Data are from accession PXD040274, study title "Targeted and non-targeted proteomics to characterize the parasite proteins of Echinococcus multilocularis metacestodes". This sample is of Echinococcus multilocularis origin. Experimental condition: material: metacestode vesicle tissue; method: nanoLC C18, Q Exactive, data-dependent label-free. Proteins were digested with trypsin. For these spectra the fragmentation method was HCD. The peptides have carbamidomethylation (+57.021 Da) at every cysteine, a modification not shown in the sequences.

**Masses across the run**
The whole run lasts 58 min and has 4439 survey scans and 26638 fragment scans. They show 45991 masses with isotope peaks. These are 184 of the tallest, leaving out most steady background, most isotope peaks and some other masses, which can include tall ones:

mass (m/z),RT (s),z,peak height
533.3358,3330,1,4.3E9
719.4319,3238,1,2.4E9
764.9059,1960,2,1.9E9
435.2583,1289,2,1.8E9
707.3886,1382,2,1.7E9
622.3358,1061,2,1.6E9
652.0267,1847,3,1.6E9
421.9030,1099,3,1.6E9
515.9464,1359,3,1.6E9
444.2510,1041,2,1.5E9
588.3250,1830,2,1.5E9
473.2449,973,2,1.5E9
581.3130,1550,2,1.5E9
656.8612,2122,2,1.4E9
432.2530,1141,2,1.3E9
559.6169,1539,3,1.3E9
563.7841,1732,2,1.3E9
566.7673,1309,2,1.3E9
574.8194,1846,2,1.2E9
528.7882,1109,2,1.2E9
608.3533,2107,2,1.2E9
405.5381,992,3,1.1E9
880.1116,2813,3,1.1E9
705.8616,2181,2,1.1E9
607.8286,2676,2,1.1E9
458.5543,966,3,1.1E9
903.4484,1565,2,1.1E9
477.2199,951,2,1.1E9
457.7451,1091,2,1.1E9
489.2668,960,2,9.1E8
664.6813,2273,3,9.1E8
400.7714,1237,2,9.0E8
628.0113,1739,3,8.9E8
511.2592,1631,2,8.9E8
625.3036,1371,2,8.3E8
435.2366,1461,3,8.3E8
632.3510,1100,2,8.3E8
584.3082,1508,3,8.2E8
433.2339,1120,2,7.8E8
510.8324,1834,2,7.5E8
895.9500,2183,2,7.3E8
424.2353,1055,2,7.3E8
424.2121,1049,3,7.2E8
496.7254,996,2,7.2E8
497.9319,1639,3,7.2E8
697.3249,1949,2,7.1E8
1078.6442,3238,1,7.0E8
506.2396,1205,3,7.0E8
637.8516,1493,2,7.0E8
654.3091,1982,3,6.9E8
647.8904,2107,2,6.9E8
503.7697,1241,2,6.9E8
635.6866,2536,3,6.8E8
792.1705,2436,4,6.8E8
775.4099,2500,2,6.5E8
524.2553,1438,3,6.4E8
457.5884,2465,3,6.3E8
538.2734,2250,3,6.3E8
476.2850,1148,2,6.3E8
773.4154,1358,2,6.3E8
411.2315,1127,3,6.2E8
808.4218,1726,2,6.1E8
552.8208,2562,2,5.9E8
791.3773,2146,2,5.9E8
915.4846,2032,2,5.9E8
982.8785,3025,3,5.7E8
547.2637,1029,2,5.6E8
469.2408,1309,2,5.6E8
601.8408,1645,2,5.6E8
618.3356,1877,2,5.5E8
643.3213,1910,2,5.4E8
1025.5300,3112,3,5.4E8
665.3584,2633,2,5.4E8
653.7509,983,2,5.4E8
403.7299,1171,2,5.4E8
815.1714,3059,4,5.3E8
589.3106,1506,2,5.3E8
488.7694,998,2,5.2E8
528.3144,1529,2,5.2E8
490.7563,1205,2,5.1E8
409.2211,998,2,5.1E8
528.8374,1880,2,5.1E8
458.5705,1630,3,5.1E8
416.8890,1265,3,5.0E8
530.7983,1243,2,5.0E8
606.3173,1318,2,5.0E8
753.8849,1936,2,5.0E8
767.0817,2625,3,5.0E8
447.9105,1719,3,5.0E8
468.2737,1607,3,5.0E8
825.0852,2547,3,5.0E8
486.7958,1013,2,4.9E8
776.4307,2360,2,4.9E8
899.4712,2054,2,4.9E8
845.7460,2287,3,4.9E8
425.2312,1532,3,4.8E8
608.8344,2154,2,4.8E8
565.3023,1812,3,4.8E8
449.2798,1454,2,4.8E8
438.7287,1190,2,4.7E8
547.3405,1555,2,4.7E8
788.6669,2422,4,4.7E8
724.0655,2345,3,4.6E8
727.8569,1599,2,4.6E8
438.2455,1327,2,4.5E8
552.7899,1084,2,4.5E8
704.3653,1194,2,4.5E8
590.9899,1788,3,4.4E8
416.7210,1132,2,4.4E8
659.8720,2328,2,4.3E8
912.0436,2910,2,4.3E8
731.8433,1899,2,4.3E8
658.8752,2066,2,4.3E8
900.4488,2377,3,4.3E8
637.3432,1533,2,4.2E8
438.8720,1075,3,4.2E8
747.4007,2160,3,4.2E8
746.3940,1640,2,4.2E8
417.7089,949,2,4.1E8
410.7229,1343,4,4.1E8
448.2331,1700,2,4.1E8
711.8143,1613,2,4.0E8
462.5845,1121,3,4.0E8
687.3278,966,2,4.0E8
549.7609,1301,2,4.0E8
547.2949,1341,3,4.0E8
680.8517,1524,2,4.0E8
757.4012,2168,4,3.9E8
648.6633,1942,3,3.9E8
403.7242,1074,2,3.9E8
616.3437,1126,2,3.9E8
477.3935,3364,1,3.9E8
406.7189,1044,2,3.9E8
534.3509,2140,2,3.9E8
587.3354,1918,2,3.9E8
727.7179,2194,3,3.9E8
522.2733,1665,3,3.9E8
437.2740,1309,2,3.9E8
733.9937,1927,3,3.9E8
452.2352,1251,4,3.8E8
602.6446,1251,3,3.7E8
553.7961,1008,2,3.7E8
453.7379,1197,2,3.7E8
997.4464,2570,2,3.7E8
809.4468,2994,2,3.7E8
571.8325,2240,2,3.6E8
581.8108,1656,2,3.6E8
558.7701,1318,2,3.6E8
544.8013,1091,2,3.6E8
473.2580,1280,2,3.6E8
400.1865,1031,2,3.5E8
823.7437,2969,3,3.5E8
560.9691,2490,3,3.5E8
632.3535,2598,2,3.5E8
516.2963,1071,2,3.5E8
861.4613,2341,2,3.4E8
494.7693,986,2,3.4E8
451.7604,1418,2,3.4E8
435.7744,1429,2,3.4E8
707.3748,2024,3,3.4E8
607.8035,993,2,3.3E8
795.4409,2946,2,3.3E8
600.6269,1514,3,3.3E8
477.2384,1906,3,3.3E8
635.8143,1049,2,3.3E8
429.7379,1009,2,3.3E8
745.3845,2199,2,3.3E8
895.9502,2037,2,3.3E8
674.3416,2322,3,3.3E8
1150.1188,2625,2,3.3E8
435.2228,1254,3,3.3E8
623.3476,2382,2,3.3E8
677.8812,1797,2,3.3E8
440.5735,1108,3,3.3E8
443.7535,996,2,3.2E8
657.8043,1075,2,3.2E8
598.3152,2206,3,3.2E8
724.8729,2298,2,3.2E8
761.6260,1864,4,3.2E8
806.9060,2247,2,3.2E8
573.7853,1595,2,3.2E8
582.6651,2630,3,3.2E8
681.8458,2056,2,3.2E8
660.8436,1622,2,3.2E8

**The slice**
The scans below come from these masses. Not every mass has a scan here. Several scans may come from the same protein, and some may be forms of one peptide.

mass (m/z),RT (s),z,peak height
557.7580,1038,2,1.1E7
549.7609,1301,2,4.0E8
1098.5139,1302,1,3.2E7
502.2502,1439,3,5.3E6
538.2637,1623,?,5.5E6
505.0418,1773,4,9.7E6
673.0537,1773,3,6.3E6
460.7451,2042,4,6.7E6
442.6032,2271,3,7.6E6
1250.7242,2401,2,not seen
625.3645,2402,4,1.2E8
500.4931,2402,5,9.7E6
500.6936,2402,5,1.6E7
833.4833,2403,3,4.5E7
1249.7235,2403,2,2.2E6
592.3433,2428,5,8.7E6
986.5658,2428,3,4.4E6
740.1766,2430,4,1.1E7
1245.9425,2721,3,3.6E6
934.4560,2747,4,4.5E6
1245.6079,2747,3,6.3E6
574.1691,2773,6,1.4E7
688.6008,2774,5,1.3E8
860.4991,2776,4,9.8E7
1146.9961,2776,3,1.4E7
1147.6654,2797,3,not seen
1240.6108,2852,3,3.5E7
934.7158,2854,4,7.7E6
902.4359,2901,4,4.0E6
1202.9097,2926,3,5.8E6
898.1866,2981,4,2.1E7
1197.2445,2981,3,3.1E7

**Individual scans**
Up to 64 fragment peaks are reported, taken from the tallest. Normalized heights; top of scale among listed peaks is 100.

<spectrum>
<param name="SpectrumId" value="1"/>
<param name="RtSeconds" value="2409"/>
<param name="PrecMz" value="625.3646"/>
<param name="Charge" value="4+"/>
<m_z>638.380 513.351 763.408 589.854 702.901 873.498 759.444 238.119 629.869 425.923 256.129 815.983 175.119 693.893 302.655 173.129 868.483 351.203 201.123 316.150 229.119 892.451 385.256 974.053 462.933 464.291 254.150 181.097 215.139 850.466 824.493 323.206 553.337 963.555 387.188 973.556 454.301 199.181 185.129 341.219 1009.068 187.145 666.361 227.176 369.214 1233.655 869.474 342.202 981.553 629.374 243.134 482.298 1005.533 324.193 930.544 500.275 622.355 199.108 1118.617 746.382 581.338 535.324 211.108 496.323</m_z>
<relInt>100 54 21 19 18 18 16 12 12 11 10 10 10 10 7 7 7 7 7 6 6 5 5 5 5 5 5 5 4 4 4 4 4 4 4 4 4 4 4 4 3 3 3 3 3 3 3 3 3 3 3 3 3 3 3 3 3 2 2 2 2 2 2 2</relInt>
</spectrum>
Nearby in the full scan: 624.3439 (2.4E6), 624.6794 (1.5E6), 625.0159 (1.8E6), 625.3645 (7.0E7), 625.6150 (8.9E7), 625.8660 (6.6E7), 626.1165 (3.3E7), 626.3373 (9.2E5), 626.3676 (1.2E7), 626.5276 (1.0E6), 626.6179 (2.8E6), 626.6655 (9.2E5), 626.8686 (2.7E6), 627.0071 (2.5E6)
ID: GPTLLASIDLIEPPTRPVDKPLR, 0.99
Peaks accounted for:
int SI-CO 173.13
y1 175.12
int PT-H2O 181.10
int LA 185.13
int TL-CO 187.15
int PT 199.11
int LL-CO 199.18
int SI 201.12
int TL 215.14
int LL 227.18
int ID 229.12
b3-H2O 238.12
int IE 243.13
b3 256.13
int SID 316.15
a4 341.22
int IDL 342.20
b4-H2O 351.20
b4 369.21
y3 385.26
int ASID 387.19
y11+++ 425.92
a5 454.30
b5-H2O 464.29
b5 482.30
y4-NH3 496.32
y4 513.35
b6-H2O 535.32
b6 553.34
y10-NH3++ 581.34
y10++ 589.85
b7-H2O 622.36
y11-H2O++ 629.37
y11-NH3++ 629.87
y11++ 638.38
int PTRPVD 666.36
y12-H2O++ 693.89
y12++ 702.90
y13++ 759.44
y14++ 815.98
y7 824.49
b9-H2O 850.47
b9 868.48
y15++ 873.50
b10-H2O 963.56
y17++ 973.56
y17++ isotope 974.05
b10 981.55
y18++ 1009.07

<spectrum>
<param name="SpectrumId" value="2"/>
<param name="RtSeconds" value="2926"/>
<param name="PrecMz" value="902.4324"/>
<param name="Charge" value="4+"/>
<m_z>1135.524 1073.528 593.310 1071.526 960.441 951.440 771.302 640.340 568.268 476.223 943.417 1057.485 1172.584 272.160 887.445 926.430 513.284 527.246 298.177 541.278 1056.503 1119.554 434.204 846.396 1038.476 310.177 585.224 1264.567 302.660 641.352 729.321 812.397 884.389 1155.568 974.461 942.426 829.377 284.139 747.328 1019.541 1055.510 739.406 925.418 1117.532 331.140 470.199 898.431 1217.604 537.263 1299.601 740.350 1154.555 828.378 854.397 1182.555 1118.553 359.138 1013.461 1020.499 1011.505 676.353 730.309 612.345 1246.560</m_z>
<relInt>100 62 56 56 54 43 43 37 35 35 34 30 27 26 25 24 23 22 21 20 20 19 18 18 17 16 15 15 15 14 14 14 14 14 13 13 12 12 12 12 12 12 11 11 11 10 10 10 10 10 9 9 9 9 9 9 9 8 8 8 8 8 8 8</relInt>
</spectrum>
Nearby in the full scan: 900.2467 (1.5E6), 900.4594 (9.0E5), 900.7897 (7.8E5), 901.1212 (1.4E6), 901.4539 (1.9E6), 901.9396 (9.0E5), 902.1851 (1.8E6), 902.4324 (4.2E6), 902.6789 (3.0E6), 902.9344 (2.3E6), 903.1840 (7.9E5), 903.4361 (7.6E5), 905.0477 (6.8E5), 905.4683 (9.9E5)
ID: VGYNPDTVNIVPISGWVGDNMLEPSPNM[+15.9949]PWYK isolated at M+1, 0.80; alternatively VGYNPDTVNIVPISGWVGDN[+0.9840]MLEPSPNM[+15.9949]PWYK, 0.10
Peaks accounted for (top candidate):
int PW 284.14
int PIS 298.18
y2 310.18
int SGW 331.14
int PNM[+15.9949] 359.14
b4 434.20
y7++ 476.22
int PDTVN 527.25
int PISGW 541.28
y9++ 568.27
y4 593.31
b7-H2O 729.32
b7-NH3 730.31
y5 740.35
b7 747.33
b8-NH3 829.38
b8 846.40
y6 854.40
y7-CH4SO 887.45
b9-H2O 942.43
b9-NH3 943.42
y7 951.44
b9 960.44
y8 1038.48
b10-H2O 1055.51
b10-NH3 1056.50
y9-CH4SO 1071.53
b10 1073.53
y9 1135.52
b11-NH3 1155.57
b11 1172.58
y10-H2O 1246.56
y10 1264.57

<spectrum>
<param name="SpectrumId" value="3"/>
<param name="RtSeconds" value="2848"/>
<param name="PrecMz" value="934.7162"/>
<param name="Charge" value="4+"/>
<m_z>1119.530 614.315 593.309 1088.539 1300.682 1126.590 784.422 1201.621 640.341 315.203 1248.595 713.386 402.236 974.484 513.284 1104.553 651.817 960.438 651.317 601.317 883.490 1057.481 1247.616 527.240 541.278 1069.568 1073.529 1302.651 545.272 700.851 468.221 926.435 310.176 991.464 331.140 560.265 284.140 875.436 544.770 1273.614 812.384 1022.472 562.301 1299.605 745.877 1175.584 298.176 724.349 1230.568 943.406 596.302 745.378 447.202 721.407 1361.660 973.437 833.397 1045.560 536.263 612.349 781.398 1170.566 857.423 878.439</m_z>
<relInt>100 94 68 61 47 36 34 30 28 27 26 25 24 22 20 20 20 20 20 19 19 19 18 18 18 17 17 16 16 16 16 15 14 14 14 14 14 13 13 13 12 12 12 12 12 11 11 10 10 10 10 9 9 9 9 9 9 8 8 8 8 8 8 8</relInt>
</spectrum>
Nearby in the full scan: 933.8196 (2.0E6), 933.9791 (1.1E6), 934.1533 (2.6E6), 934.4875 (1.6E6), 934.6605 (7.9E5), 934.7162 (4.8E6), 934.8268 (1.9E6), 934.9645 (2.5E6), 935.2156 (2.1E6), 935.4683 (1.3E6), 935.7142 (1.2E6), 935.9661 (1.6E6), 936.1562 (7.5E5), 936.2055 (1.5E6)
ID: KVGYNPDTVNIVPISGWVGDNM[+15.9949]LEPSPNMPWYK isolated at M+2, 0.80; alternatively KVGYNPDTVNIVPISGWVGDN[+0.9840]M[+15.9949]LEPSPNMPWYK isolated at M+1, 0.05
Peaks accounted for (top candidate):
int PW 284.14
int PIS 298.18
y2 310.18
int SGW 331.14
int PWY 447.20
y7++ 468.22
b10-NH3++ 536.26
int PISGW 541.28
b10++ 544.77
b5-NH3 545.27
y9++ 560.27
b5 562.30
y4 593.31
b11++ 601.32
int PISGWV 640.34
y5 724.35
b8-H2O 857.42
b8 875.44
b9 974.48
y8 1022.47
b10 1088.54
b21-H2O++ 1104.55
y9 1119.53
b11 1201.62
y10-H2O 1230.57
y10 1248.60
b24-NH3++ 1299.61
b12 1300.68
y11 1361.66

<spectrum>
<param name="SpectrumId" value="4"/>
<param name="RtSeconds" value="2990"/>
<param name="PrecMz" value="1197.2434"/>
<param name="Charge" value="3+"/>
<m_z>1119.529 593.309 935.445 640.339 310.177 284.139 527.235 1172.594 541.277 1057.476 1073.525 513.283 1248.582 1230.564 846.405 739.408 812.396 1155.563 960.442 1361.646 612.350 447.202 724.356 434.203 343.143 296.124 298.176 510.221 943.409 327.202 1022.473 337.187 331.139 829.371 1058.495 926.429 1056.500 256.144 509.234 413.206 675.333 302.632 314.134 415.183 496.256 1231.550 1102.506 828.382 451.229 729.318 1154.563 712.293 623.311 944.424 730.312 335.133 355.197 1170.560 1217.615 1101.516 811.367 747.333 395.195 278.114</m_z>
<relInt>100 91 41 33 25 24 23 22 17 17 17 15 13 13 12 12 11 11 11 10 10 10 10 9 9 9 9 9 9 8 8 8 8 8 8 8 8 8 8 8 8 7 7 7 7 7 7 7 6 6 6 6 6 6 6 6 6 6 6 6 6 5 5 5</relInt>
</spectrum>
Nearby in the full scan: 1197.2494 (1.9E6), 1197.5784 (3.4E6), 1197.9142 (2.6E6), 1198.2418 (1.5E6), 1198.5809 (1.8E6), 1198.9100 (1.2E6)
ID: VGYNPDTVNIVPISGWVGDNMLEPSPNMPWYK, 0.90
Peaks accounted for:
int PW-CO 256.14
int YN 278.11
int PW 284.14
int PDT-H2O 296.12
int PIS 298.18
y2 310.18
int PDT 314.13
int VNI 327.20
int SGW 331.14
int GYN 335.13
int PNM 343.14
int PISG 355.20
int PDTV 413.21
int MPW 415.18
b4 434.20
int PWY 447.20
y3 496.26
int PISGW 541.28
y4 593.31
y5 724.36
b7-H2O 729.32
b7-NH3 730.31
b7 747.33
b8-H2O 828.38
b8-NH3 829.37
b8 846.41
y7 935.45
b9-NH3 943.41
b9 960.44
y8 1022.47
b10-NH3 1056.50
b10 1073.53
y9-H2O 1101.52
y9-NH3 1102.51
y9 1119.53
b11-NH3 1155.56
b11 1172.59
y10-H2O 1230.56
y10-NH3 1231.55
y10 1248.58
y11 1361.65

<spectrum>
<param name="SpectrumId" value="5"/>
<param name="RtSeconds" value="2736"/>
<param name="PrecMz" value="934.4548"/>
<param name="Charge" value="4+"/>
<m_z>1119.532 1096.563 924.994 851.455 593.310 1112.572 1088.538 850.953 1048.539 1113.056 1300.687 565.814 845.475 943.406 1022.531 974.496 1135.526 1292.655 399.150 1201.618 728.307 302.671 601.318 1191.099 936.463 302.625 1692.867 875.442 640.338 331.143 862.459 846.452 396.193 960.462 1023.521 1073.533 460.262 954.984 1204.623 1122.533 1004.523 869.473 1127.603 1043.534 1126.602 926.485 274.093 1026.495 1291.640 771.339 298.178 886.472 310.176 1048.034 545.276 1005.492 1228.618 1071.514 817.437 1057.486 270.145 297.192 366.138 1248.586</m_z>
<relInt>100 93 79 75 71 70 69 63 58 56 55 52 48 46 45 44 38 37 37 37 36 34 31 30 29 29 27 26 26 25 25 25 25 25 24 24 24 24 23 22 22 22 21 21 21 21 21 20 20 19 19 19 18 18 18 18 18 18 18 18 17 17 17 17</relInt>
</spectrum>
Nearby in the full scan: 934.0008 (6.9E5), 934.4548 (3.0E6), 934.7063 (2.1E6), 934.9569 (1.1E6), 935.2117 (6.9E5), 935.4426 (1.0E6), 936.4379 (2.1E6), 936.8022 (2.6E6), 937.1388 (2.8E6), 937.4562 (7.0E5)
ID: KVGYNPDTVNIVPISGWVGDNM[+15.9949]LEPSPNMPWYK isolated at M+1, 0.50; alternatively KVGYNPDTVNIVPISGWVGDN[+0.9840]M[+15.9949]LEPSPNMPWYK, 0.30; alternatively KVGYNPDTVNIVPISGWVGDNMLEPSPNM[+15.9949]PWYK isolated at M+1, 0.10
Peaks accounted for (top candidate):
int PIS 298.18
y2 310.18
int SGW 331.14
b5-NH3 545.28
y4 593.31
b11++ 601.32
b8 875.44
b9 974.50
b20-NH3++ 1048.03
b20-NH3++ isotope 1048.54
b10-NH3 1071.51
b10 1088.54
y9 1119.53
b11 1201.62
y10 1248.59
b12 1300.69

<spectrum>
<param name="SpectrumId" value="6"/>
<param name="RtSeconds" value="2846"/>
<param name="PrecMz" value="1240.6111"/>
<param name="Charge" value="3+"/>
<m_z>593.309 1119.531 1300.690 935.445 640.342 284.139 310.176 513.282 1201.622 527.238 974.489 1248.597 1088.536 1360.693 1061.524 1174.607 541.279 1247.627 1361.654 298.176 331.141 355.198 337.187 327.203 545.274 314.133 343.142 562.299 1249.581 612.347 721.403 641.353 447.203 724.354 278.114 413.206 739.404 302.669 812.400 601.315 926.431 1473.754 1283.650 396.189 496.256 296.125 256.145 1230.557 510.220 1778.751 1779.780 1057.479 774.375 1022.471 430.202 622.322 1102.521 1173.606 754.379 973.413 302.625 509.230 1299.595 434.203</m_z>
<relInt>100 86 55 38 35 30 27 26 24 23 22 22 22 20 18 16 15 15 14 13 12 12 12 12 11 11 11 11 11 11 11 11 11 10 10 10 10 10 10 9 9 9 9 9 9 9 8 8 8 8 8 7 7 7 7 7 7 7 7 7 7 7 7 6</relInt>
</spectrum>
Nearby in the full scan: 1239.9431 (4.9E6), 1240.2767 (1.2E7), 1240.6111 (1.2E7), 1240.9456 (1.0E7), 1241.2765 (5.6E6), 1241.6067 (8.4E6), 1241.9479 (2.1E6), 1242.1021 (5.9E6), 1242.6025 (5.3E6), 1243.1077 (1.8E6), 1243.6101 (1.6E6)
ID: KVGYNPDTVNIVPISGWVGDNMLEPSPNMPWYK isolated at M+2, 0.75; alternatively KVGYNPDTVNIVPISGWVGDN[+0.9840]MLEPSPNMPWYK isolated at M+1, 0.15
Peaks accounted for (top candidate):
int PW-CO 256.15
int YN 278.11
int PW 284.14
int PDT-H2O 296.13
int PIS 298.18
y2 310.18
int PDT 314.13
int VNI 327.20
int SGW 331.14
int PNM 343.14
int PISG 355.20
int PSPN 396.19
int PDTV 413.21
int VGYN 434.20
int PWY 447.20
y3 496.26
int PISGW 541.28
b5-NH3 545.27
b5 562.30
y4 593.31
b11++ 601.32
int PISGWV 640.34
y5 724.35
b7 774.38
y7 935.45
b9 974.49
y8 1022.47
b10 1088.54
y9 1119.53
b11 1201.62
y10-H2O 1230.56
b12 1300.69
y11 1361.65

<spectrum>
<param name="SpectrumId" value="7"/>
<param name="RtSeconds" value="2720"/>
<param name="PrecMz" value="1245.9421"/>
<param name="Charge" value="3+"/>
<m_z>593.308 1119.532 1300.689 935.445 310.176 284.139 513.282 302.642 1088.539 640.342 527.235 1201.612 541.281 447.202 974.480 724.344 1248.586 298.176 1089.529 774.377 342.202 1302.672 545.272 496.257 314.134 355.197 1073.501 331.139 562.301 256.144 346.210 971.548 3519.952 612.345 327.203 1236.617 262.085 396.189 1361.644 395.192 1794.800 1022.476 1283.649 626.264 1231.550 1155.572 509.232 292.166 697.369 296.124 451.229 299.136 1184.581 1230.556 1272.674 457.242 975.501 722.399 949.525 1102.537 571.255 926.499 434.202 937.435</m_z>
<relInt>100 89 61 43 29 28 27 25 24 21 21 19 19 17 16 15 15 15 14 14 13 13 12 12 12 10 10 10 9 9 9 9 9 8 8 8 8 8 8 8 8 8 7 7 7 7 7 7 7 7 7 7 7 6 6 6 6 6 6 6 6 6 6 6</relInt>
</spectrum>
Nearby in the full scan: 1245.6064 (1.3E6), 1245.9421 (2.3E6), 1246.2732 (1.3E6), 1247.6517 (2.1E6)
ID: KVGYNPDTVNIVPISGWVGDNM[+15.9949]LEPSPNMPWYK isolated at M+2, 0.98
Peaks accounted for:
int PW-CO 256.14
int NM[+15.9949] 262.09
int PW 284.14
y2-H2O 292.17
int PDT-H2O 296.12
int PIS 298.18
int SPN 299.14
y2 310.18
int PDT 314.13
int VNI 327.20
int SGW 331.14
int PISG 355.20
int PSPN 396.19
int VGYN 434.20
int PWY 447.20
y3 496.26
b5-NH3 545.27
b5 562.30
y4 593.31
int PISGWV 640.34
y5 724.34
b7 774.38
y7 935.45
b9 974.48
y8 1022.48
b10 1088.54
y9 1119.53
b11-NH3 1184.58
b11 1201.61
y10-H2O 1230.56
y10-NH3 1231.55
y10 1248.59
b12-NH3 1283.65
b12 1300.69
y11 1361.64
y15 1794.80

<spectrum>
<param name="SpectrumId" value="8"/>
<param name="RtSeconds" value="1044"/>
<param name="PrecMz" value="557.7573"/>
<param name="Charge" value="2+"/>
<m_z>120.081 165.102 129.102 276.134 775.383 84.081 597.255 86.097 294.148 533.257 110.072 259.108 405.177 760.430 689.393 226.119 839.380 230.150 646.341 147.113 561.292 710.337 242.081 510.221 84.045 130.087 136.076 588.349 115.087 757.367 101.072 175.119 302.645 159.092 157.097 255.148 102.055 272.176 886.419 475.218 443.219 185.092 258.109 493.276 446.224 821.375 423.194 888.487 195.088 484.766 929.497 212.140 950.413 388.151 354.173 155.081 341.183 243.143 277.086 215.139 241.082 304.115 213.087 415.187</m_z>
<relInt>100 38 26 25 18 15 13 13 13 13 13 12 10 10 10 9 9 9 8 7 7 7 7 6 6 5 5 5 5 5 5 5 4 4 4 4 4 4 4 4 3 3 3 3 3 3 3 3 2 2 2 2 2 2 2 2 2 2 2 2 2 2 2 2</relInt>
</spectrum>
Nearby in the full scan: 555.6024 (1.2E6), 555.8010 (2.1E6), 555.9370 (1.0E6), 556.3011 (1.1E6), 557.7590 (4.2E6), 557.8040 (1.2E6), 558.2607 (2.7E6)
ID: FQEISSEM[+15.9949]K, 0.99
Peaks accounted for:
immonium E-H2O 84.05
immonium K-NH3 84.08
immonium L/I 86.10
immonium Q 101.07
immonium E 102.06
immonium F 120.08
y1-H2O 129.10
y1-NH3 130.09
y1 147.11
y2-CH4SO 230.15
int QE 258.11
b2-NH3 259.11
b2 276.13
int EM[+15.9949] 277.09
y2 294.15
int SSE 304.12
b3-NH3 388.15
b3 405.18
y3 423.19
y4-CH4SO 446.22
y8-H2O++ 475.22
y4 510.22
y5-CH4SO 533.26
y5 597.26
y6-CH4SO 646.34
y6 710.34
y7-CH4SO 775.38
b7 821.38
y7 839.38
y8-NH3 950.41

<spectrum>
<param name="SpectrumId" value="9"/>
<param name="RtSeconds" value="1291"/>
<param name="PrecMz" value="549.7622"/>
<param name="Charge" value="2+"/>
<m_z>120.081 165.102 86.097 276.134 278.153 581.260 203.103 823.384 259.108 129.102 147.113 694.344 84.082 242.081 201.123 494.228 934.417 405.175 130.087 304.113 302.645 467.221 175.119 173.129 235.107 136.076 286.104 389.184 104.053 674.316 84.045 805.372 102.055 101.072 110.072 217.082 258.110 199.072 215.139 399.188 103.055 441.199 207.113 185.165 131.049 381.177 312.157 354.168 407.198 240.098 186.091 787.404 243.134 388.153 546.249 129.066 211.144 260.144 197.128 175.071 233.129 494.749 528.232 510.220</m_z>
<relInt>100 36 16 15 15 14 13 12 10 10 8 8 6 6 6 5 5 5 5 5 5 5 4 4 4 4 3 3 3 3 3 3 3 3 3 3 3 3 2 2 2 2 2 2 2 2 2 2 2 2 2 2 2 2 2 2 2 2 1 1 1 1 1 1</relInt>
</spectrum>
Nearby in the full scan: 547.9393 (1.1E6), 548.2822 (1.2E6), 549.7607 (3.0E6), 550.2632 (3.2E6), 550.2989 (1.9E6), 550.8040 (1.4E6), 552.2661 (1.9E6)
Relative to scan 8, this peptide measures about 15.99 Da lighter. The peaks in common include that scan's b2, b3 and y1. Shifted by that mass: that scan's y2 to 278.15, y3 to 407.20, y4 to 494.23, y5 to 581.26, y6 to 694.34.
ID: FQEISSEMK, 0.99
Peaks accounted for:
immonium E-H2O 84.05
immonium K-NH3 84.08
immonium L/I 86.10
immonium Q 101.07
immonium E 102.06
immonium M 104.05
immonium F 120.08
y1-H2O 129.10
y1-NH3 130.09
y1 147.11
int IS-CO 173.13
int SS 175.07
int SE-H2O 199.07
int IS 201.12
int EI-CO 215.14
int SE 217.08
int QE-H2O 240.10
int EI 243.13
int QE 258.11
b2-NH3 259.11
y2-H2O 260.14
b2 276.13
y2 278.15
int SSE-H2O 286.10
int SSE 304.11
b3-NH3 388.15
y3-H2O 389.18
b3 405.18
y3 407.20
y8-H2O++ 467.22
y4 494.23
y5 581.26
b6-H2O 674.32
y6 694.34
y7-H2O 805.37
y7 823.38
y8-NH3 934.42

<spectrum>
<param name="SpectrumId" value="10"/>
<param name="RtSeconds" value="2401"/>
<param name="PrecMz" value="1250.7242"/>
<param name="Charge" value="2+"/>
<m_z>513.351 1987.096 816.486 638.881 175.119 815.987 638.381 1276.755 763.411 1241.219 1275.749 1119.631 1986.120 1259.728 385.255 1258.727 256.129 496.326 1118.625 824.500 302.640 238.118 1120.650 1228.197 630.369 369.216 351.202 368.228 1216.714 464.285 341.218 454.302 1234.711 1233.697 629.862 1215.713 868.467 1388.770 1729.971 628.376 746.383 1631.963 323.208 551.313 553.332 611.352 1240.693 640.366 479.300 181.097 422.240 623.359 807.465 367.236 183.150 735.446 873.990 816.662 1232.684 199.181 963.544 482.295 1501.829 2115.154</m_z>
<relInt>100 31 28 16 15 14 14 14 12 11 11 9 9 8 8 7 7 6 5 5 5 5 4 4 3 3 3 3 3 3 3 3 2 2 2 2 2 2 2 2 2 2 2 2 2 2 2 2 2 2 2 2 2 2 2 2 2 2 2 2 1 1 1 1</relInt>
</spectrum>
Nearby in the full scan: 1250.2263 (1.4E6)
ID: GPTLLASIDLIEPPTRPVDKPLR isolated at M+2, 0.99
Peaks accounted for:
y1 175.12
b3-H2O 238.12
b3 256.13
a4 341.22
b4-H2O 351.20
y3-NH3 368.23
b4 369.22
y3 385.26
a5 454.30
b5-H2O 464.29
b5 482.30
y4-NH3 496.33
y4 513.35
b6 553.33
y5-NH3 611.35
y5 628.38
y11-NH3++ 629.86
y11-NH3++ isotope 630.37
y11++ 638.38
y11++ isotope 638.88
b7 640.37
b8-H2O 735.45
y7-NH3 807.47
y14++ 815.99
y14++ isotope 816.49
y7 824.50
b9 868.47
b10-H2O 963.54
prec-NH3++ 1241.22
y11-NH3 1258.73
y11-NH3 isotope 1259.73
y11 1275.75
y11 isotope 1276.76

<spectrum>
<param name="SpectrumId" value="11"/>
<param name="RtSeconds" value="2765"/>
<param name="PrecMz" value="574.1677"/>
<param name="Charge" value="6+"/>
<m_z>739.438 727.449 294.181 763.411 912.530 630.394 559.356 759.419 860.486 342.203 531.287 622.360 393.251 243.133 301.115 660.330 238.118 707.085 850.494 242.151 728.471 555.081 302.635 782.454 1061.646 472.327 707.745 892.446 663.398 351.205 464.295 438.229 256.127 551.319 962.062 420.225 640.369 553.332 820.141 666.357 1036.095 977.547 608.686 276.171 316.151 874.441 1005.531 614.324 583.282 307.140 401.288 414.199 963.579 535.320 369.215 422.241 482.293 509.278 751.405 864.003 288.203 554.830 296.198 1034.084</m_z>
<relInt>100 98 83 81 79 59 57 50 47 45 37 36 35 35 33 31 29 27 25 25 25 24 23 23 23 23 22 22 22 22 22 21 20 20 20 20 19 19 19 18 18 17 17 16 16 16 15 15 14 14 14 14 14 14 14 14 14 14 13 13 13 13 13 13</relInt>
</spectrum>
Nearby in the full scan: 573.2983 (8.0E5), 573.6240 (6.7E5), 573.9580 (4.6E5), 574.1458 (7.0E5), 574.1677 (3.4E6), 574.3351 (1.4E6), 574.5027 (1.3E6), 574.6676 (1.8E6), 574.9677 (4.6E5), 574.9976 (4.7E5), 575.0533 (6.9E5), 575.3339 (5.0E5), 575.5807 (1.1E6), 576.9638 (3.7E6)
ID: GPTLLASIDLIEPPTRPVDKPLRLPLQDVFK isolated at M+1, 0.90
Peaks accounted for:
b3-H2O 238.12
b3 256.13
y2-H2O 276.17
y2 294.18
int SID 316.15
int IDL 342.20
b4-H2O 351.21
b4 369.22
y3 393.25
b5-H2O 464.30
b5 482.29
b6-H2O 535.32
b6 553.33
b7-H2O 622.36
b7 640.37
y11++ 663.40
int PTRPVD 666.36
y18+++ 707.09
y12++ 727.45
y19+++ 739.44
y20+++ 782.45
y21+++ 820.14

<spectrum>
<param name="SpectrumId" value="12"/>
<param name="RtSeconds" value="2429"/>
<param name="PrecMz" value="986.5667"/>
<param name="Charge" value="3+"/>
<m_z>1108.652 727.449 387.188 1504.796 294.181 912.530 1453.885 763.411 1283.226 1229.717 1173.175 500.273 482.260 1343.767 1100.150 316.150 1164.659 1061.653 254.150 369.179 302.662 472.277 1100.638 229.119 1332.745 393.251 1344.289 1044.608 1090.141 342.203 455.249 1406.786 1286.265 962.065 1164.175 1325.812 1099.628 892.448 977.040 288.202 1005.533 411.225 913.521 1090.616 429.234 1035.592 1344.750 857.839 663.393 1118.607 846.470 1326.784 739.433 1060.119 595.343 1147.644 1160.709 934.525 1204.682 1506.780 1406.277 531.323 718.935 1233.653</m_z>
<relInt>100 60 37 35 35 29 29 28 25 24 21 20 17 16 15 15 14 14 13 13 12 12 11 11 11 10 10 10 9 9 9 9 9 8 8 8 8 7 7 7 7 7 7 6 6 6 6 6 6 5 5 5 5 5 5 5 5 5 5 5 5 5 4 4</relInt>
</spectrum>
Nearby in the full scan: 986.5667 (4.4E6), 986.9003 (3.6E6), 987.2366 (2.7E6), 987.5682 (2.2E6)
ID: ASIDLIEPPTRPVDKPLRLPLQDVFK, 0.90
Peaks accounted for:
int ID 229.12
b3-H2O 254.15
y2 294.18
int SID 316.15
int IDL 342.20
b4-H2O 369.18
b4 387.19
y3 393.25
int SIDL 429.23
a5 472.28
b5-H2O 482.26
b5 500.27
b6-H2O 595.34
y11++ 663.39
y12-NH3++ 718.94
y12++ 727.45
y7 846.47
b17-NH3++ 913.52
y18++ 1060.12
y19-H2O++ 1099.63
y19-NH3++ 1100.15
y19++ 1108.65
y20-H2O++ 1164.18
y20-NH3++ 1164.66
y20++ 1173.18
y21++ 1229.72
b23++ 1283.23
y22++ 1286.27
y11 1325.81
b24++ 1332.75
y23++ 1343.77
b25++ 1406.28
b25++ isotope 1406.79
y12 1453.89
b14 1504.80

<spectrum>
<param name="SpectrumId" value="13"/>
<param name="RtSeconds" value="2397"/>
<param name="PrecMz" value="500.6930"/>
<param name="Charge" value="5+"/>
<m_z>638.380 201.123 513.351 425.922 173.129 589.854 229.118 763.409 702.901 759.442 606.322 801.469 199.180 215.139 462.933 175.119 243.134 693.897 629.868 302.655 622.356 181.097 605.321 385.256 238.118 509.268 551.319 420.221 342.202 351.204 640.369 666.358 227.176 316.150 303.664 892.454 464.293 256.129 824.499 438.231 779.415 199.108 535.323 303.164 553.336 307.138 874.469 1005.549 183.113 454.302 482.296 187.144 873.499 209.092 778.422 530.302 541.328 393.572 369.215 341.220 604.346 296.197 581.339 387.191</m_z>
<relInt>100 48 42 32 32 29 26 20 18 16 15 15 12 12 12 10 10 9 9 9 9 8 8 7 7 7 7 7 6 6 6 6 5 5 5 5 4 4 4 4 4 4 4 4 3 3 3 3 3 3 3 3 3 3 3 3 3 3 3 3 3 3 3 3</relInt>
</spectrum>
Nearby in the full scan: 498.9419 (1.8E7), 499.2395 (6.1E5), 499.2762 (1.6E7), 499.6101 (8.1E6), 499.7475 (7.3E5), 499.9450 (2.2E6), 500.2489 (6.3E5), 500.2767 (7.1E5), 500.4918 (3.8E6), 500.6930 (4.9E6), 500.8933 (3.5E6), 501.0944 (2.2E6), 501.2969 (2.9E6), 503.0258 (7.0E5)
ID: GPTLLASIDLIEPPTRPVDKPLR isolated at M+1, 0.99
Peaks accounted for:
int SI-CO 173.13
y1 175.12
int PT-H2O 181.10
int SI-H2O 183.11
int TL-CO 187.14
int PT 199.11
int LL-CO 199.18
int SI 201.12
int TL 215.14
int LL 227.18
int ID 229.12
b3-H2O 238.12
int IE 243.13
b3 256.13
int SID 316.15
a4 341.22
int IDL 342.20
b4-H2O 351.20
b4 369.22
y3 385.26
int ASID 387.19
y10+++ 393.57
y11+++ 425.92
a5 454.30
b5 482.30
y4 513.35
b6-H2O 535.32
y9++ 541.33
b6 553.34
y10-NH3++ 581.34
y10++ 589.85
b7-H2O 622.36
y11-NH3++ 629.87
y11++ 638.38
b7 640.37
int PTRPVD 666.36
y12-H2O++ 693.90
y12++ 702.90
y13++ 759.44
y7 824.50
y15++ 873.50

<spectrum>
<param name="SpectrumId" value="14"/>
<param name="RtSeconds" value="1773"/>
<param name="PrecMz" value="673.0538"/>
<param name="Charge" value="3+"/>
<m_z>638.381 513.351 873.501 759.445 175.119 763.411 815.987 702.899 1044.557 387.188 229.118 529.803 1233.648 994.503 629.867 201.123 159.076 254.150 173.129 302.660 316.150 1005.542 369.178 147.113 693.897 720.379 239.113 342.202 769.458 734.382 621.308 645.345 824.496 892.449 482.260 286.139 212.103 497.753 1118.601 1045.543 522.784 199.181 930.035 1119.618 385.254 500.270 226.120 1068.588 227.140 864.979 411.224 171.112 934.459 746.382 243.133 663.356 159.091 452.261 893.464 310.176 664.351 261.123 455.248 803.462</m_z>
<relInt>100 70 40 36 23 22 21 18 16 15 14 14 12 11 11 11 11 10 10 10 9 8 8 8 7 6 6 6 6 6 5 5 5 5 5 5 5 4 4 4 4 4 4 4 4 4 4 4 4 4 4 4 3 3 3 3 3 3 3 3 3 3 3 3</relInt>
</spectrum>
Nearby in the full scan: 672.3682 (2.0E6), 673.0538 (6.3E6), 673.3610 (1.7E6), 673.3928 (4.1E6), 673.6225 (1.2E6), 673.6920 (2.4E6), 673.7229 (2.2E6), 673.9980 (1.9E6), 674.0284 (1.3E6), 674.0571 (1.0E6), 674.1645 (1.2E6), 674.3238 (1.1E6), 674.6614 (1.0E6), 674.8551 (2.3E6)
Relative to scan 1, the neutral mass is about 481.29 Da lighter. Recurring here: that scan's y3, y4, y7, y11++, y12++, y13++, y14++ and y15++. Shifted by that mass: that scan's b9 to 387.19 (b4 here), b10 to 500.27 (b5 here).
ID: ASIDLIEPPTRPVDKPLR, 0.99
Peaks accounted for:
b2 159.08
int SI-CO 173.13
y1 175.12
int SI 201.12
int ID 229.12
int IE 243.13
b3-H2O 254.15
int SID 316.15
int IDL 342.20
b4-H2O 369.18
y3 385.25
b4 387.19
int PPTR 452.26
b5-H2O 482.26
b5 500.27
y4 513.35
y11-NH3++ 629.87
y11++ 638.38
y12-H2O++ 693.90
y12++ 702.90
y13++ 759.45
y14++ 815.99
y7 824.50
y15-NH3++ 864.98
y15++ 873.50
y16++ 930.04

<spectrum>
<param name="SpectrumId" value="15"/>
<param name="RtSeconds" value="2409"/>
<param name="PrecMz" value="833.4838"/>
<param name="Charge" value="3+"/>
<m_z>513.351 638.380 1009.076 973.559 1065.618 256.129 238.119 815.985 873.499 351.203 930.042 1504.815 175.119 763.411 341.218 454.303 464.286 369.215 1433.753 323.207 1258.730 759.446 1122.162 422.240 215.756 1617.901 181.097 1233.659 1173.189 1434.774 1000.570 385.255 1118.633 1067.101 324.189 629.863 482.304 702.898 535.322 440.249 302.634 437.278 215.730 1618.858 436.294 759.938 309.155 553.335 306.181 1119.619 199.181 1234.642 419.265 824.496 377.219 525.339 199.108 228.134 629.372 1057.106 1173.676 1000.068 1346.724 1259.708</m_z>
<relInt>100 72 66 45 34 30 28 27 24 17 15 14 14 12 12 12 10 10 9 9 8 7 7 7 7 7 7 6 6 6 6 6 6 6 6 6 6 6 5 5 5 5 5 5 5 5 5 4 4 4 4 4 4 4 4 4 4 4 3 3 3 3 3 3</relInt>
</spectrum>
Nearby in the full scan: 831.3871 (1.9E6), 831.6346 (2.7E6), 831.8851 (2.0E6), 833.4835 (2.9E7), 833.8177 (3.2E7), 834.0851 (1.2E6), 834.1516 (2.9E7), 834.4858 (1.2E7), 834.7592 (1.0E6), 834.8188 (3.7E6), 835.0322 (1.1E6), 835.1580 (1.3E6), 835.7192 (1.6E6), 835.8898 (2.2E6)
The same neutral mass as scan 1, in a different charge state and at about the same time. Recurring here: scan 1's y7, y11++, y12++, y13++, y14++, y15++, y17++ and y18++.
ID: GPTLLASIDLIEPPTRPVDKPLR, 0.99
Peaks accounted for:
y1 175.12
int PT-H2O 181.10
int PT 199.11
a3 228.13
b3-H2O 238.12
b3 256.13
y5-NH3++ 306.18
a4 341.22
b4-H2O 351.20
b4 369.22
y3 385.26
int PVDK 440.25
b5-H2O 464.29
y4 513.35
a6 525.34
b6-H2O 535.32
b6 553.34
y11-H2O++ 629.37
y11-NH3++ 629.86
y11++ 638.38
y12++ 702.90
y13++ 759.45
y14++ 815.99
y7 824.50
y15++ 873.50
y16++ 930.04
y17++ 973.56
y18-H2O++ 1000.07
y18-NH3++ 1000.57
y18++ 1009.08
y19-NH3++ 1057.11
y19++ 1065.62
y20++ 1122.16
y11-NH3 1258.73

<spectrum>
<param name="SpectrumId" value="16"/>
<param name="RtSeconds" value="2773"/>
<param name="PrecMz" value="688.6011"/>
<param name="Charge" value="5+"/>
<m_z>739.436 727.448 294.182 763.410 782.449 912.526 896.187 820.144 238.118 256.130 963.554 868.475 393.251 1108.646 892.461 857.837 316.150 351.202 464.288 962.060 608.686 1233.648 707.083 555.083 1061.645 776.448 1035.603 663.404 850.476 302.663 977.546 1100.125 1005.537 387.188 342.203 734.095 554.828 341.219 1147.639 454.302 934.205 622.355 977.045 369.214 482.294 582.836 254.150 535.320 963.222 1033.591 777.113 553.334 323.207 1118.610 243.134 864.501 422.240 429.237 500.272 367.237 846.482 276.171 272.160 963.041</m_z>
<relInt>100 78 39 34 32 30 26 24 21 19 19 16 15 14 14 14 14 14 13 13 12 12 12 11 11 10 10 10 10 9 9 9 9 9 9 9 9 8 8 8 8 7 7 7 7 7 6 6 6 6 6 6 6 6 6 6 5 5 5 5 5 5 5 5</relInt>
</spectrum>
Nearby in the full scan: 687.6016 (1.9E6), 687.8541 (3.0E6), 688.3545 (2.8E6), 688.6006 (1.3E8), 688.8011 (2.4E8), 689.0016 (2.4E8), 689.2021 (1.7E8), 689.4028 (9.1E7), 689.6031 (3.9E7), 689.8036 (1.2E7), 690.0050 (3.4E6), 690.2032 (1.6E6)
Against scan 12, this peptide measures about 481.29 Da heavier. The peaks in common include that scan's y2, y3, y7, y11++, y12++ and y19++. Moved by the same mass: that scan's b4 to 868.48 (b9 here).
ID: GPTLLASIDLIEPPTRPVDKPLRLPLQDVFK, 0.99
Peaks accounted for:
b3-H2O 238.12
int IE 243.13
int LAS-H2O 254.15
b3 256.13
int LAS 272.16
y2-H2O 276.17
y2 294.18
int SID 316.15
a4 341.22
int IDL 342.20
b4-H2O 351.20
b4 369.21
int ASID 387.19
y3 393.25
int SIDL 429.24
a5 454.30
b5-H2O 464.29
b5 482.29
b6-H2O 535.32
b6 553.33
b7-H2O 622.36
y11++ 663.40
y18+++ 707.08
y12++ 727.45
y19+++ 739.44
y13-NH3++ 776.45
y20+++ 782.45
y21+++ 820.14
y7 846.48
b9-H2O 850.48
y22+++ 857.84
b9 868.48
y23+++ 896.19
b10-H2O 963.55
y19-NH3++ 1100.13
y19++ 1108.65

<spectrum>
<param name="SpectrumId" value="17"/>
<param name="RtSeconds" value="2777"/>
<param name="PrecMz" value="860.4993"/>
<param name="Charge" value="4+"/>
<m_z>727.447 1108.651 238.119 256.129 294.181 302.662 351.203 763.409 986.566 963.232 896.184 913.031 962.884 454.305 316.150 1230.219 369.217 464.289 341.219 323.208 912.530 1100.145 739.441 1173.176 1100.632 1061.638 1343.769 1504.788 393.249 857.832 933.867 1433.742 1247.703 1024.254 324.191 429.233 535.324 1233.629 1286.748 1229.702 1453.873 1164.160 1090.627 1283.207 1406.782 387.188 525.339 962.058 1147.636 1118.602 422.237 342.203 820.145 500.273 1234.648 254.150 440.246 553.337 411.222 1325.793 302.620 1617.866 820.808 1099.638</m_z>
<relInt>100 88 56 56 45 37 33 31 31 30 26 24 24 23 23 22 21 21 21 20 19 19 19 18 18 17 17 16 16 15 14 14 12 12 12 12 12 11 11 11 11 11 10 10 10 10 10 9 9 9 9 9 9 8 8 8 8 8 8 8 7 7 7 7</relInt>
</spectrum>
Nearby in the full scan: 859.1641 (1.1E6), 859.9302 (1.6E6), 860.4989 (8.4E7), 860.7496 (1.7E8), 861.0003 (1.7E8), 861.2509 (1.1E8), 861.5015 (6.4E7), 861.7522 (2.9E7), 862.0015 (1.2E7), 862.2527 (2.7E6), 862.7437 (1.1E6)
Same neutral mass as scan 16, in a different charge state and at about the same time. Shared peaks include scan 16's y2, y3, y12++, y19++, y19+++, y21+++, y22+++ and y23+++.
ID: GPTLLASIDLIEPPTRPVDKPLRLPLQDVFK, 0.90
Peaks accounted for:
b3-H2O 238.12
b3 256.13
y2 294.18
int SID 316.15
a4 341.22
int IDL 342.20
b4-H2O 351.20
b4 369.22
int ASID 387.19
y3 393.25
int SIDL 429.23
b5-H2O 464.29
a6 525.34
b6-H2O 535.32
b6 553.34
y12++ 727.45
y19+++ 739.44
y21+++ 820.15
y22+++ 857.83
y23+++ 896.18
y24+++ 933.87
y25+++ 962.88
y26+++ 986.57
y27+++ 1024.25
y19-H2O++ 1099.64
y19-NH3++ 1100.15
y19++ 1108.65
y20-H2O++ 1164.16
y20++ 1173.18
y21++ 1229.70
y11 1325.79
y23++ 1343.77
y12 1453.87

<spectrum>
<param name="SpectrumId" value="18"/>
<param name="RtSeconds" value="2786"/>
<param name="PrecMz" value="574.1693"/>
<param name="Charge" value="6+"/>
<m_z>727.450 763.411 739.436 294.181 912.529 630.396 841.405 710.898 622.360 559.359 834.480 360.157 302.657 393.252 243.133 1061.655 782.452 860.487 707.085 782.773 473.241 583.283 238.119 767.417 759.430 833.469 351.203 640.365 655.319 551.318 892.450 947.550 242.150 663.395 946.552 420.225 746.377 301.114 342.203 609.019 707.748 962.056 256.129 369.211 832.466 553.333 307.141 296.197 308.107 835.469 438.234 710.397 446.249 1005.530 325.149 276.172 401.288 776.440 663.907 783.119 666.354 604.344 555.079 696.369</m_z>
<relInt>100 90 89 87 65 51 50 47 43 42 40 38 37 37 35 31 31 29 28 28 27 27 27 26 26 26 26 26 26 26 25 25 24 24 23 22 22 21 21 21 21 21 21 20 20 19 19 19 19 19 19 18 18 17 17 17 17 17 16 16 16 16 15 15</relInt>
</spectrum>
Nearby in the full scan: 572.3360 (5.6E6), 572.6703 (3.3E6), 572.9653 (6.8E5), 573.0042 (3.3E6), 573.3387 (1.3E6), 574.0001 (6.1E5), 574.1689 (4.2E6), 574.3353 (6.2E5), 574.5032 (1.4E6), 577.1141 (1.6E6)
ID: GPTLLASIDLIEPPTRPVDKPLRLPLQDVFK isolated at M+1, 0.90
Peaks accounted for:
b3-H2O 238.12
b3 256.13
y2-H2O 276.17
y2 294.18
int IDL 342.20
b4-H2O 351.20
b4 369.21
y3 393.25
b6 553.33
b7-H2O 622.36
b7 640.37
y11++ 663.40
int PTRPVD 666.35
y18+++ 707.09
y12++ 727.45
y19+++ 739.44
y13-NH3++ 776.44
y20+++ 782.45
y14++ 834.48

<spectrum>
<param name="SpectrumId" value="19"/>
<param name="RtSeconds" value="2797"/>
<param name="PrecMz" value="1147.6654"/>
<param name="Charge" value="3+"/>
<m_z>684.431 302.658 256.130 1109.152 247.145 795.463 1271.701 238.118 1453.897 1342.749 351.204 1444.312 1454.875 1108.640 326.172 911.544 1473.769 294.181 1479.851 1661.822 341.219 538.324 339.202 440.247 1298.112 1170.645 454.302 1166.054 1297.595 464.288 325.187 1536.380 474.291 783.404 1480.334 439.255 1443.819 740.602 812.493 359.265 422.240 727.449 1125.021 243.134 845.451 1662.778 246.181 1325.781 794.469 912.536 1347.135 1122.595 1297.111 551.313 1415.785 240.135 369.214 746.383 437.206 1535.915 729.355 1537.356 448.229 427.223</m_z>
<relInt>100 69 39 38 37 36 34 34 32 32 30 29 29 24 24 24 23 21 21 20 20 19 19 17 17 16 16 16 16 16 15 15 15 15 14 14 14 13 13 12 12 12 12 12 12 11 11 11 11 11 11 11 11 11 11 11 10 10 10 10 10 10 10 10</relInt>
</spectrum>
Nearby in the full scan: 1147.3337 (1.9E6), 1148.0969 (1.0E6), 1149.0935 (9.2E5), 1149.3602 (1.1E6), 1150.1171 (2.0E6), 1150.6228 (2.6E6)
ID: GPTLLASIDLIEPPTRPVDKPLRLPLQDVFK isolated at M+2, 0.55
Peaks accounted for:
b3-H2O 238.12
b3 256.13
y2 294.18
a4 341.22
b4-H2O 351.20
b4 369.21
b5-H2O 464.29
y12++ 727.45
y19++ 1108.64
y11 1325.78
y25++ 1443.82
y25++ isotope 1444.31
y12 1453.90
y27++ 1535.92

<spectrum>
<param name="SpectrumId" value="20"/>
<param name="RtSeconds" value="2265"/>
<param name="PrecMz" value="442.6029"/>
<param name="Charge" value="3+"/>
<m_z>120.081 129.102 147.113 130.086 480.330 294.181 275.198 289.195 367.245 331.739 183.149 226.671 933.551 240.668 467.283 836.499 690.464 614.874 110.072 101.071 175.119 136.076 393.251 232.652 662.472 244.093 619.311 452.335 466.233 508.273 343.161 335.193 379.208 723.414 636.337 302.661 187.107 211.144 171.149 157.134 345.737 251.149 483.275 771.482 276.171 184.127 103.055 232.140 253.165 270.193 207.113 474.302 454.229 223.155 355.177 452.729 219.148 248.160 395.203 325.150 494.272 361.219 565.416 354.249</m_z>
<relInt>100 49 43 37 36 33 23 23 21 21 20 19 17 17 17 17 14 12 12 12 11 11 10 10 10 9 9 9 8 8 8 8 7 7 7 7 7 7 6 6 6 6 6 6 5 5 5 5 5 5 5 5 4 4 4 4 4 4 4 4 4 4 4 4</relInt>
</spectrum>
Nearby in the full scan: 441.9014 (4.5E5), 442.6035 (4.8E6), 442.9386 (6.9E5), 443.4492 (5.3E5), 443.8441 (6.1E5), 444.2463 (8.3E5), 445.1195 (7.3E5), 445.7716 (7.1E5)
Compared with scan 12, this peptide measures about 1631.89 Da lighter. Shared peaks include that scan's y2 and y3. Shifted by that mass, divided by the ion's charge: that scan's b23++ to 467.28 (b8++ here).
ID: PLRLPLQDVFK, 0.99
Peaks accounted for:
immonium Q 101.07
immonium F 120.08
y1-H2O 129.10
y1-NH3 130.09
y1 147.11
b3-H2O++ 175.12
a2 183.15
b3++ 184.13
b2 211.14
b4++ 240.67
int QD 244.09
int LR 270.19
y2-H2O 276.17
b5++ 289.20
y2 294.18
int QDV 343.16
b6++ 345.74
b3 367.25
y3 393.25
a4 452.34
int PLQD 454.23
b8++ 467.28
b4 480.33
y4 508.27
y10++ 614.87
y5-NH3 619.31
y5 636.34
a6 662.47
b6 690.46
b8 933.55

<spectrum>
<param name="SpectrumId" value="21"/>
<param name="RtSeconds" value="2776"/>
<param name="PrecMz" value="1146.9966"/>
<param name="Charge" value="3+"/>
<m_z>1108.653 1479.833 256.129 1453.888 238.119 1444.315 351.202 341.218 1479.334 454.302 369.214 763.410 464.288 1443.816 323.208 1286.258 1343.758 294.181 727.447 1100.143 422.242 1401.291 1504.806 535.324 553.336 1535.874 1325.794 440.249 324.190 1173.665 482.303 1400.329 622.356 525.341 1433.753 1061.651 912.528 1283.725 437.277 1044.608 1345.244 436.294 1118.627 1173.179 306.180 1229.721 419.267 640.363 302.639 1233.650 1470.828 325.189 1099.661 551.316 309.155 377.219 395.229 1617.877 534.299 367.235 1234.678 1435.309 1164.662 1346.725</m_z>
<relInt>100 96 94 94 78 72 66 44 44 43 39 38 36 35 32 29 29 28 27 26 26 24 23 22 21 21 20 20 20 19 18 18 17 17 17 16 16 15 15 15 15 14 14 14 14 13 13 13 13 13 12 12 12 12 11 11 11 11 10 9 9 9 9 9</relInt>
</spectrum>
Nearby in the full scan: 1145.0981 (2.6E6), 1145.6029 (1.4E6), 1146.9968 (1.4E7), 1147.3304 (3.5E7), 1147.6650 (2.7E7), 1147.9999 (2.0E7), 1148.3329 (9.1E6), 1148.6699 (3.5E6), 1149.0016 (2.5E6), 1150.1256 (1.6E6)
The same neutral mass as scan 17, in a different charge state and at about the same time. Recurring here: that scan's y2, y11, y12, y12++, y19++, y20++, y21++ and y23++.
ID: GPTLLASIDLIEPPTRPVDKPLRLPLQDVFK, 0.90
Peaks accounted for:
b3-H2O 238.12
b3 256.13
y2 294.18
a4 341.22
b4-H2O 351.20
b4 369.21
int PVDK 440.25
a5 454.30
b5-H2O 464.29
b5 482.30
a6 525.34
b6-H2O 535.32
b6 553.34
b7-H2O 622.36
b7 640.36
y12++ 727.45
y19-H2O++ 1099.66
y19-NH3++ 1100.14
y19++ 1108.65
y20-NH3++ 1164.66
y20++ 1173.18
y21++ 1229.72
y22++ 1286.26
y11 1325.79
y23++ 1343.76
y24++ 1400.33
y25-NH3++ 1435.31
y25++ 1443.82
y25++ isotope 1444.32
y12 1453.89
y26-NH3++ 1470.83
y26++ 1479.33
y26++ isotope 1479.83
y27++ 1535.87

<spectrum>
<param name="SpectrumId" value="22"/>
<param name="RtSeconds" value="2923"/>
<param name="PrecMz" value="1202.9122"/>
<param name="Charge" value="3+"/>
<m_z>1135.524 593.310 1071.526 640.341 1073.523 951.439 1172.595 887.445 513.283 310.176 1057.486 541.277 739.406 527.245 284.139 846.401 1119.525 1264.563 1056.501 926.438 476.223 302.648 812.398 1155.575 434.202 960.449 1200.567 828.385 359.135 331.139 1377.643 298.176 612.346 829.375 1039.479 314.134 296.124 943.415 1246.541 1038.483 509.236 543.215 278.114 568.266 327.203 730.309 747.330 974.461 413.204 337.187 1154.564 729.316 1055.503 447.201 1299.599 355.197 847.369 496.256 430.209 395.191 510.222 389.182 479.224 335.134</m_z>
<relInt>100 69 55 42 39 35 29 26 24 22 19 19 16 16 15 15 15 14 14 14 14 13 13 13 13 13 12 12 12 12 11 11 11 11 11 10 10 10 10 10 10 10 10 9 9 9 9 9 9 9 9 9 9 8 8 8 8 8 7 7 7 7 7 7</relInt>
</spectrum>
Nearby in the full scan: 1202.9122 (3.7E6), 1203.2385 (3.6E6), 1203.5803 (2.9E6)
ID: VGYNPDTVNIVPISGWVGDNMLEPSPNM[+15.9949]PWYK isolated at M+1, 0.85
Peaks accounted for:
int YN 278.11
int PW 284.14
int PDT-H2O 296.12
int PIS 298.18
y2 310.18
int PDT 314.13
int VNI 327.20
int SGW 331.14
int GYN 335.13
int PISG 355.20
int PDTV 413.20
int SGWV 430.21
b4 434.20
int PWY 447.20
y7++ 476.22
y3-NH3 479.22
y3 496.26
int PDTVN 527.25
int PISGW 541.28
y9++ 568.27
y4 593.31
int PISGWV 640.34
b7-H2O 729.32
b7-NH3 730.31
b7 747.33
b8-H2O 828.39
b8-NH3 829.38
b8 846.40
y7-CH4SO 887.45
b9-NH3 943.42
y7 951.44
b9 960.45
b10-NH3 1056.50
y9-CH4SO 1071.53
b10 1073.52
y9 1135.52
b11-NH3 1155.58
b11 1172.60
y10-CH4SO 1200.57
y10 1264.56
y11 1377.64

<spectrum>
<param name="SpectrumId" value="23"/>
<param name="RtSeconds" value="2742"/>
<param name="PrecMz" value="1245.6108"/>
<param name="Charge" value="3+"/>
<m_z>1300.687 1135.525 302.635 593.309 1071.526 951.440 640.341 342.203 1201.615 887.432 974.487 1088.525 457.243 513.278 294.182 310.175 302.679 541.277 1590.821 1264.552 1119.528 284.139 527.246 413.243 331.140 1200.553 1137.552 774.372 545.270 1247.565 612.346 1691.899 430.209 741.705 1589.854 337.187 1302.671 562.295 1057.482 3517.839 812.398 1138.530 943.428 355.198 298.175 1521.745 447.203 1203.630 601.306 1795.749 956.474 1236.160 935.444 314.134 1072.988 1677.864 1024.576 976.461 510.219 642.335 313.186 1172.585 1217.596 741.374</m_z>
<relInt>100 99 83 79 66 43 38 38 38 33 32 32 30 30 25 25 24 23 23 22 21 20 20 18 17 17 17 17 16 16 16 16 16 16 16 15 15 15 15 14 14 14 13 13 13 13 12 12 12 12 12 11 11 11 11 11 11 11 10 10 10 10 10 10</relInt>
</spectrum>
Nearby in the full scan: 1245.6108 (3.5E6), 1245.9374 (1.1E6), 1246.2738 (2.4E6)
ID: KVGYNPDTVNIVPISGWVGDNMLEPSPNM[+15.9949]PWYK isolated at M+1, 0.60; alternatively KVGYNPDTVNIVPISGWVGDN[+0.9840]MLEPSPNM[+15.9949]PWYK, 0.30
Peaks accounted for (top candidate):
int PW 284.14
int PIS 298.18
y2 310.18
int PDT 314.13
int SGW 331.14
int PISG 355.20
int SGWV 430.21
int PWY 447.20
int PDTVN 527.25
int PISGW 541.28
b5-NH3 545.27
b5 562.30
y4 593.31
b11++ 601.31
int PISGWV 640.34
b6-NH3 642.34
b7 774.37
y7-CH4SO 887.43
y7 951.44
b9-H2O 956.47
b9 974.49
b10-NH3 1071.53
b10 1088.53
y9 1135.53
y10-CH4SO 1200.55
b11 1201.62
y10-NH3 1247.57
y10 1264.55
b12 1300.69

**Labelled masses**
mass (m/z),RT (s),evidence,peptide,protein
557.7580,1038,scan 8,FQEISSEM[+15.9949]K,Elongation factor 1-alpha (A0A068YIV7)
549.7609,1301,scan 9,FQEISSEMK,Elongation factor 1-alpha (A0A068YIV7)
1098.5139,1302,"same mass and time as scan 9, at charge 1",FQEISSEMK,Elongation factor 1-alpha (A0A068YIV7)
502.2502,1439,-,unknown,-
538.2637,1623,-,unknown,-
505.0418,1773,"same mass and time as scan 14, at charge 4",ASIDLIEPPTRPVDKPLR,Elongation factor 1-alpha (A0A068YIV7)
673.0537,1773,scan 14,ASIDLIEPPTRPVDKPLR,Elongation factor 1-alpha (A0A068YIV7)
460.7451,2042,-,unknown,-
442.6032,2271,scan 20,PLRLPLQDVFK,Elongation factor 1-alpha (A0A068YIV7)
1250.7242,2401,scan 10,GPTLLASIDLIEPPTRPVDKPLR isolated at M+2,Elongation factor 1-alpha (A0A068YIV7)
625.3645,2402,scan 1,GPTLLASIDLIEPPTRPVDKPLR,Elongation factor 1-alpha (A0A068YIV7)
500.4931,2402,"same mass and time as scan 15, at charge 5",GPTLLASIDLIEPPTRPVDKPLR,Elongation factor 1-alpha (A0A068YIV7)
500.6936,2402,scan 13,GPTLLASIDLIEPPTRPVDKPLR isolated at M+1,Elongation factor 1-alpha (A0A068YIV7)
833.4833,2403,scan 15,GPTLLASIDLIEPPTRPVDKPLR,Elongation factor 1-alpha (A0A068YIV7)
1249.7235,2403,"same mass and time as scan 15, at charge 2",GPTLLASIDLIEPPTRPVDKPLR,Elongation factor 1-alpha (A0A068YIV7)
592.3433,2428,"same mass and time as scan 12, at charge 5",ASIDLIEPPTRPVDKPLRLPLQDVFK,Elongation factor 1-alpha (A0A068YIV7)
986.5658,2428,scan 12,ASIDLIEPPTRPVDKPLRLPLQDVFK,Elongation factor 1-alpha (A0A068YIV7)
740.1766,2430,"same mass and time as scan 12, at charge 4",ASIDLIEPPTRPVDKPLRLPLQDVFK,Elongation factor 1-alpha (A0A068YIV7)
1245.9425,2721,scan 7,KVGYNPDTVNIVPISGWVGDNM[+15.9949]LEPSPNMPWYK isolated at M+2,Elongation factor 1-alpha (A0A068YIV7)
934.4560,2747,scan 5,KVGYNPDTVNIVPISGWVGDNM[+15.9949]LEPSPNMPWYK isolated at M+1 (modification uncertain),Elongation factor 1-alpha (A0A068YIV7)
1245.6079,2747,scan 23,KVGYNPDTVNIVPISGWVGDNMLEPSPNM[+15.9949]PWYK isolated at M+1 (uncertain),Elongation factor 1-alpha (A0A068YIV7)
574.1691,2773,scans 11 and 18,GPTLLASIDLIEPPTRPVDKPLRLPLQDVFK isolated at M+1,Elongation factor 1-alpha (A0A068YIV7)
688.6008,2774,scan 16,GPTLLASIDLIEPPTRPVDKPLRLPLQDVFK,Elongation factor 1-alpha (A0A068YIV7)
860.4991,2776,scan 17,GPTLLASIDLIEPPTRPVDKPLRLPLQDVFK,Elongation factor 1-alpha (A0A068YIV7)
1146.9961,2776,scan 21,GPTLLASIDLIEPPTRPVDKPLRLPLQDVFK,Elongation factor 1-alpha (A0A068YIV7)
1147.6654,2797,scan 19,GPTLLASIDLIEPPTRPVDKPLRLPLQDVFK isolated at M+2 (uncertain),"Elongation factor 1-alpha (A0A068YIV7), if the peptide is right"
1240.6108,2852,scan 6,KVGYNPDTVNIVPISGWVGDNMLEPSPNMPWYK isolated at M+2 (uncertain),Elongation factor 1-alpha (A0A068YIV7)
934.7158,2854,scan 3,KVGYNPDTVNIVPISGWVGDNM[+15.9949]LEPSPNMPWYK isolated at M+2 (uncertain),Elongation factor 1-alpha (A0A068YIV7)
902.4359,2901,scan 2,VGYNPDTVNIVPISGWVGDNMLEPSPNM[+15.9949]PWYK isolated at M+1 (uncertain),Elongation factor 1-alpha (A0A068YIV7)
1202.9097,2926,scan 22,VGYNPDTVNIVPISGWVGDNMLEPSPNM[+15.9949]PWYK isolated at M+1,Elongation factor 1-alpha (A0A068YIV7)
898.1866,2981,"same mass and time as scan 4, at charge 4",VGYNPDTVNIVPISGWVGDNMLEPSPNMPWYK,Elongation factor 1-alpha (A0A068YIV7)
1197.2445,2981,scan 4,VGYNPDTVNIVPISGWVGDNMLEPSPNMPWYK,Elongation factor 1-alpha (A0A068YIV7)

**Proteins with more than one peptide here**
- Scans 1, 2, 3, 4, 5, 6, 7, 8, 9, 10, 11, 12, 13, 14, 15, 16, 17, 18, 20, 21, 22 and 23: 8 peptides of Elongation factor 1-alpha (EmuJ_000982200, A0A068YIV7). These scans cover residues 192-200 and 205-268 of its 475 residues. Scan 19 may belong here too.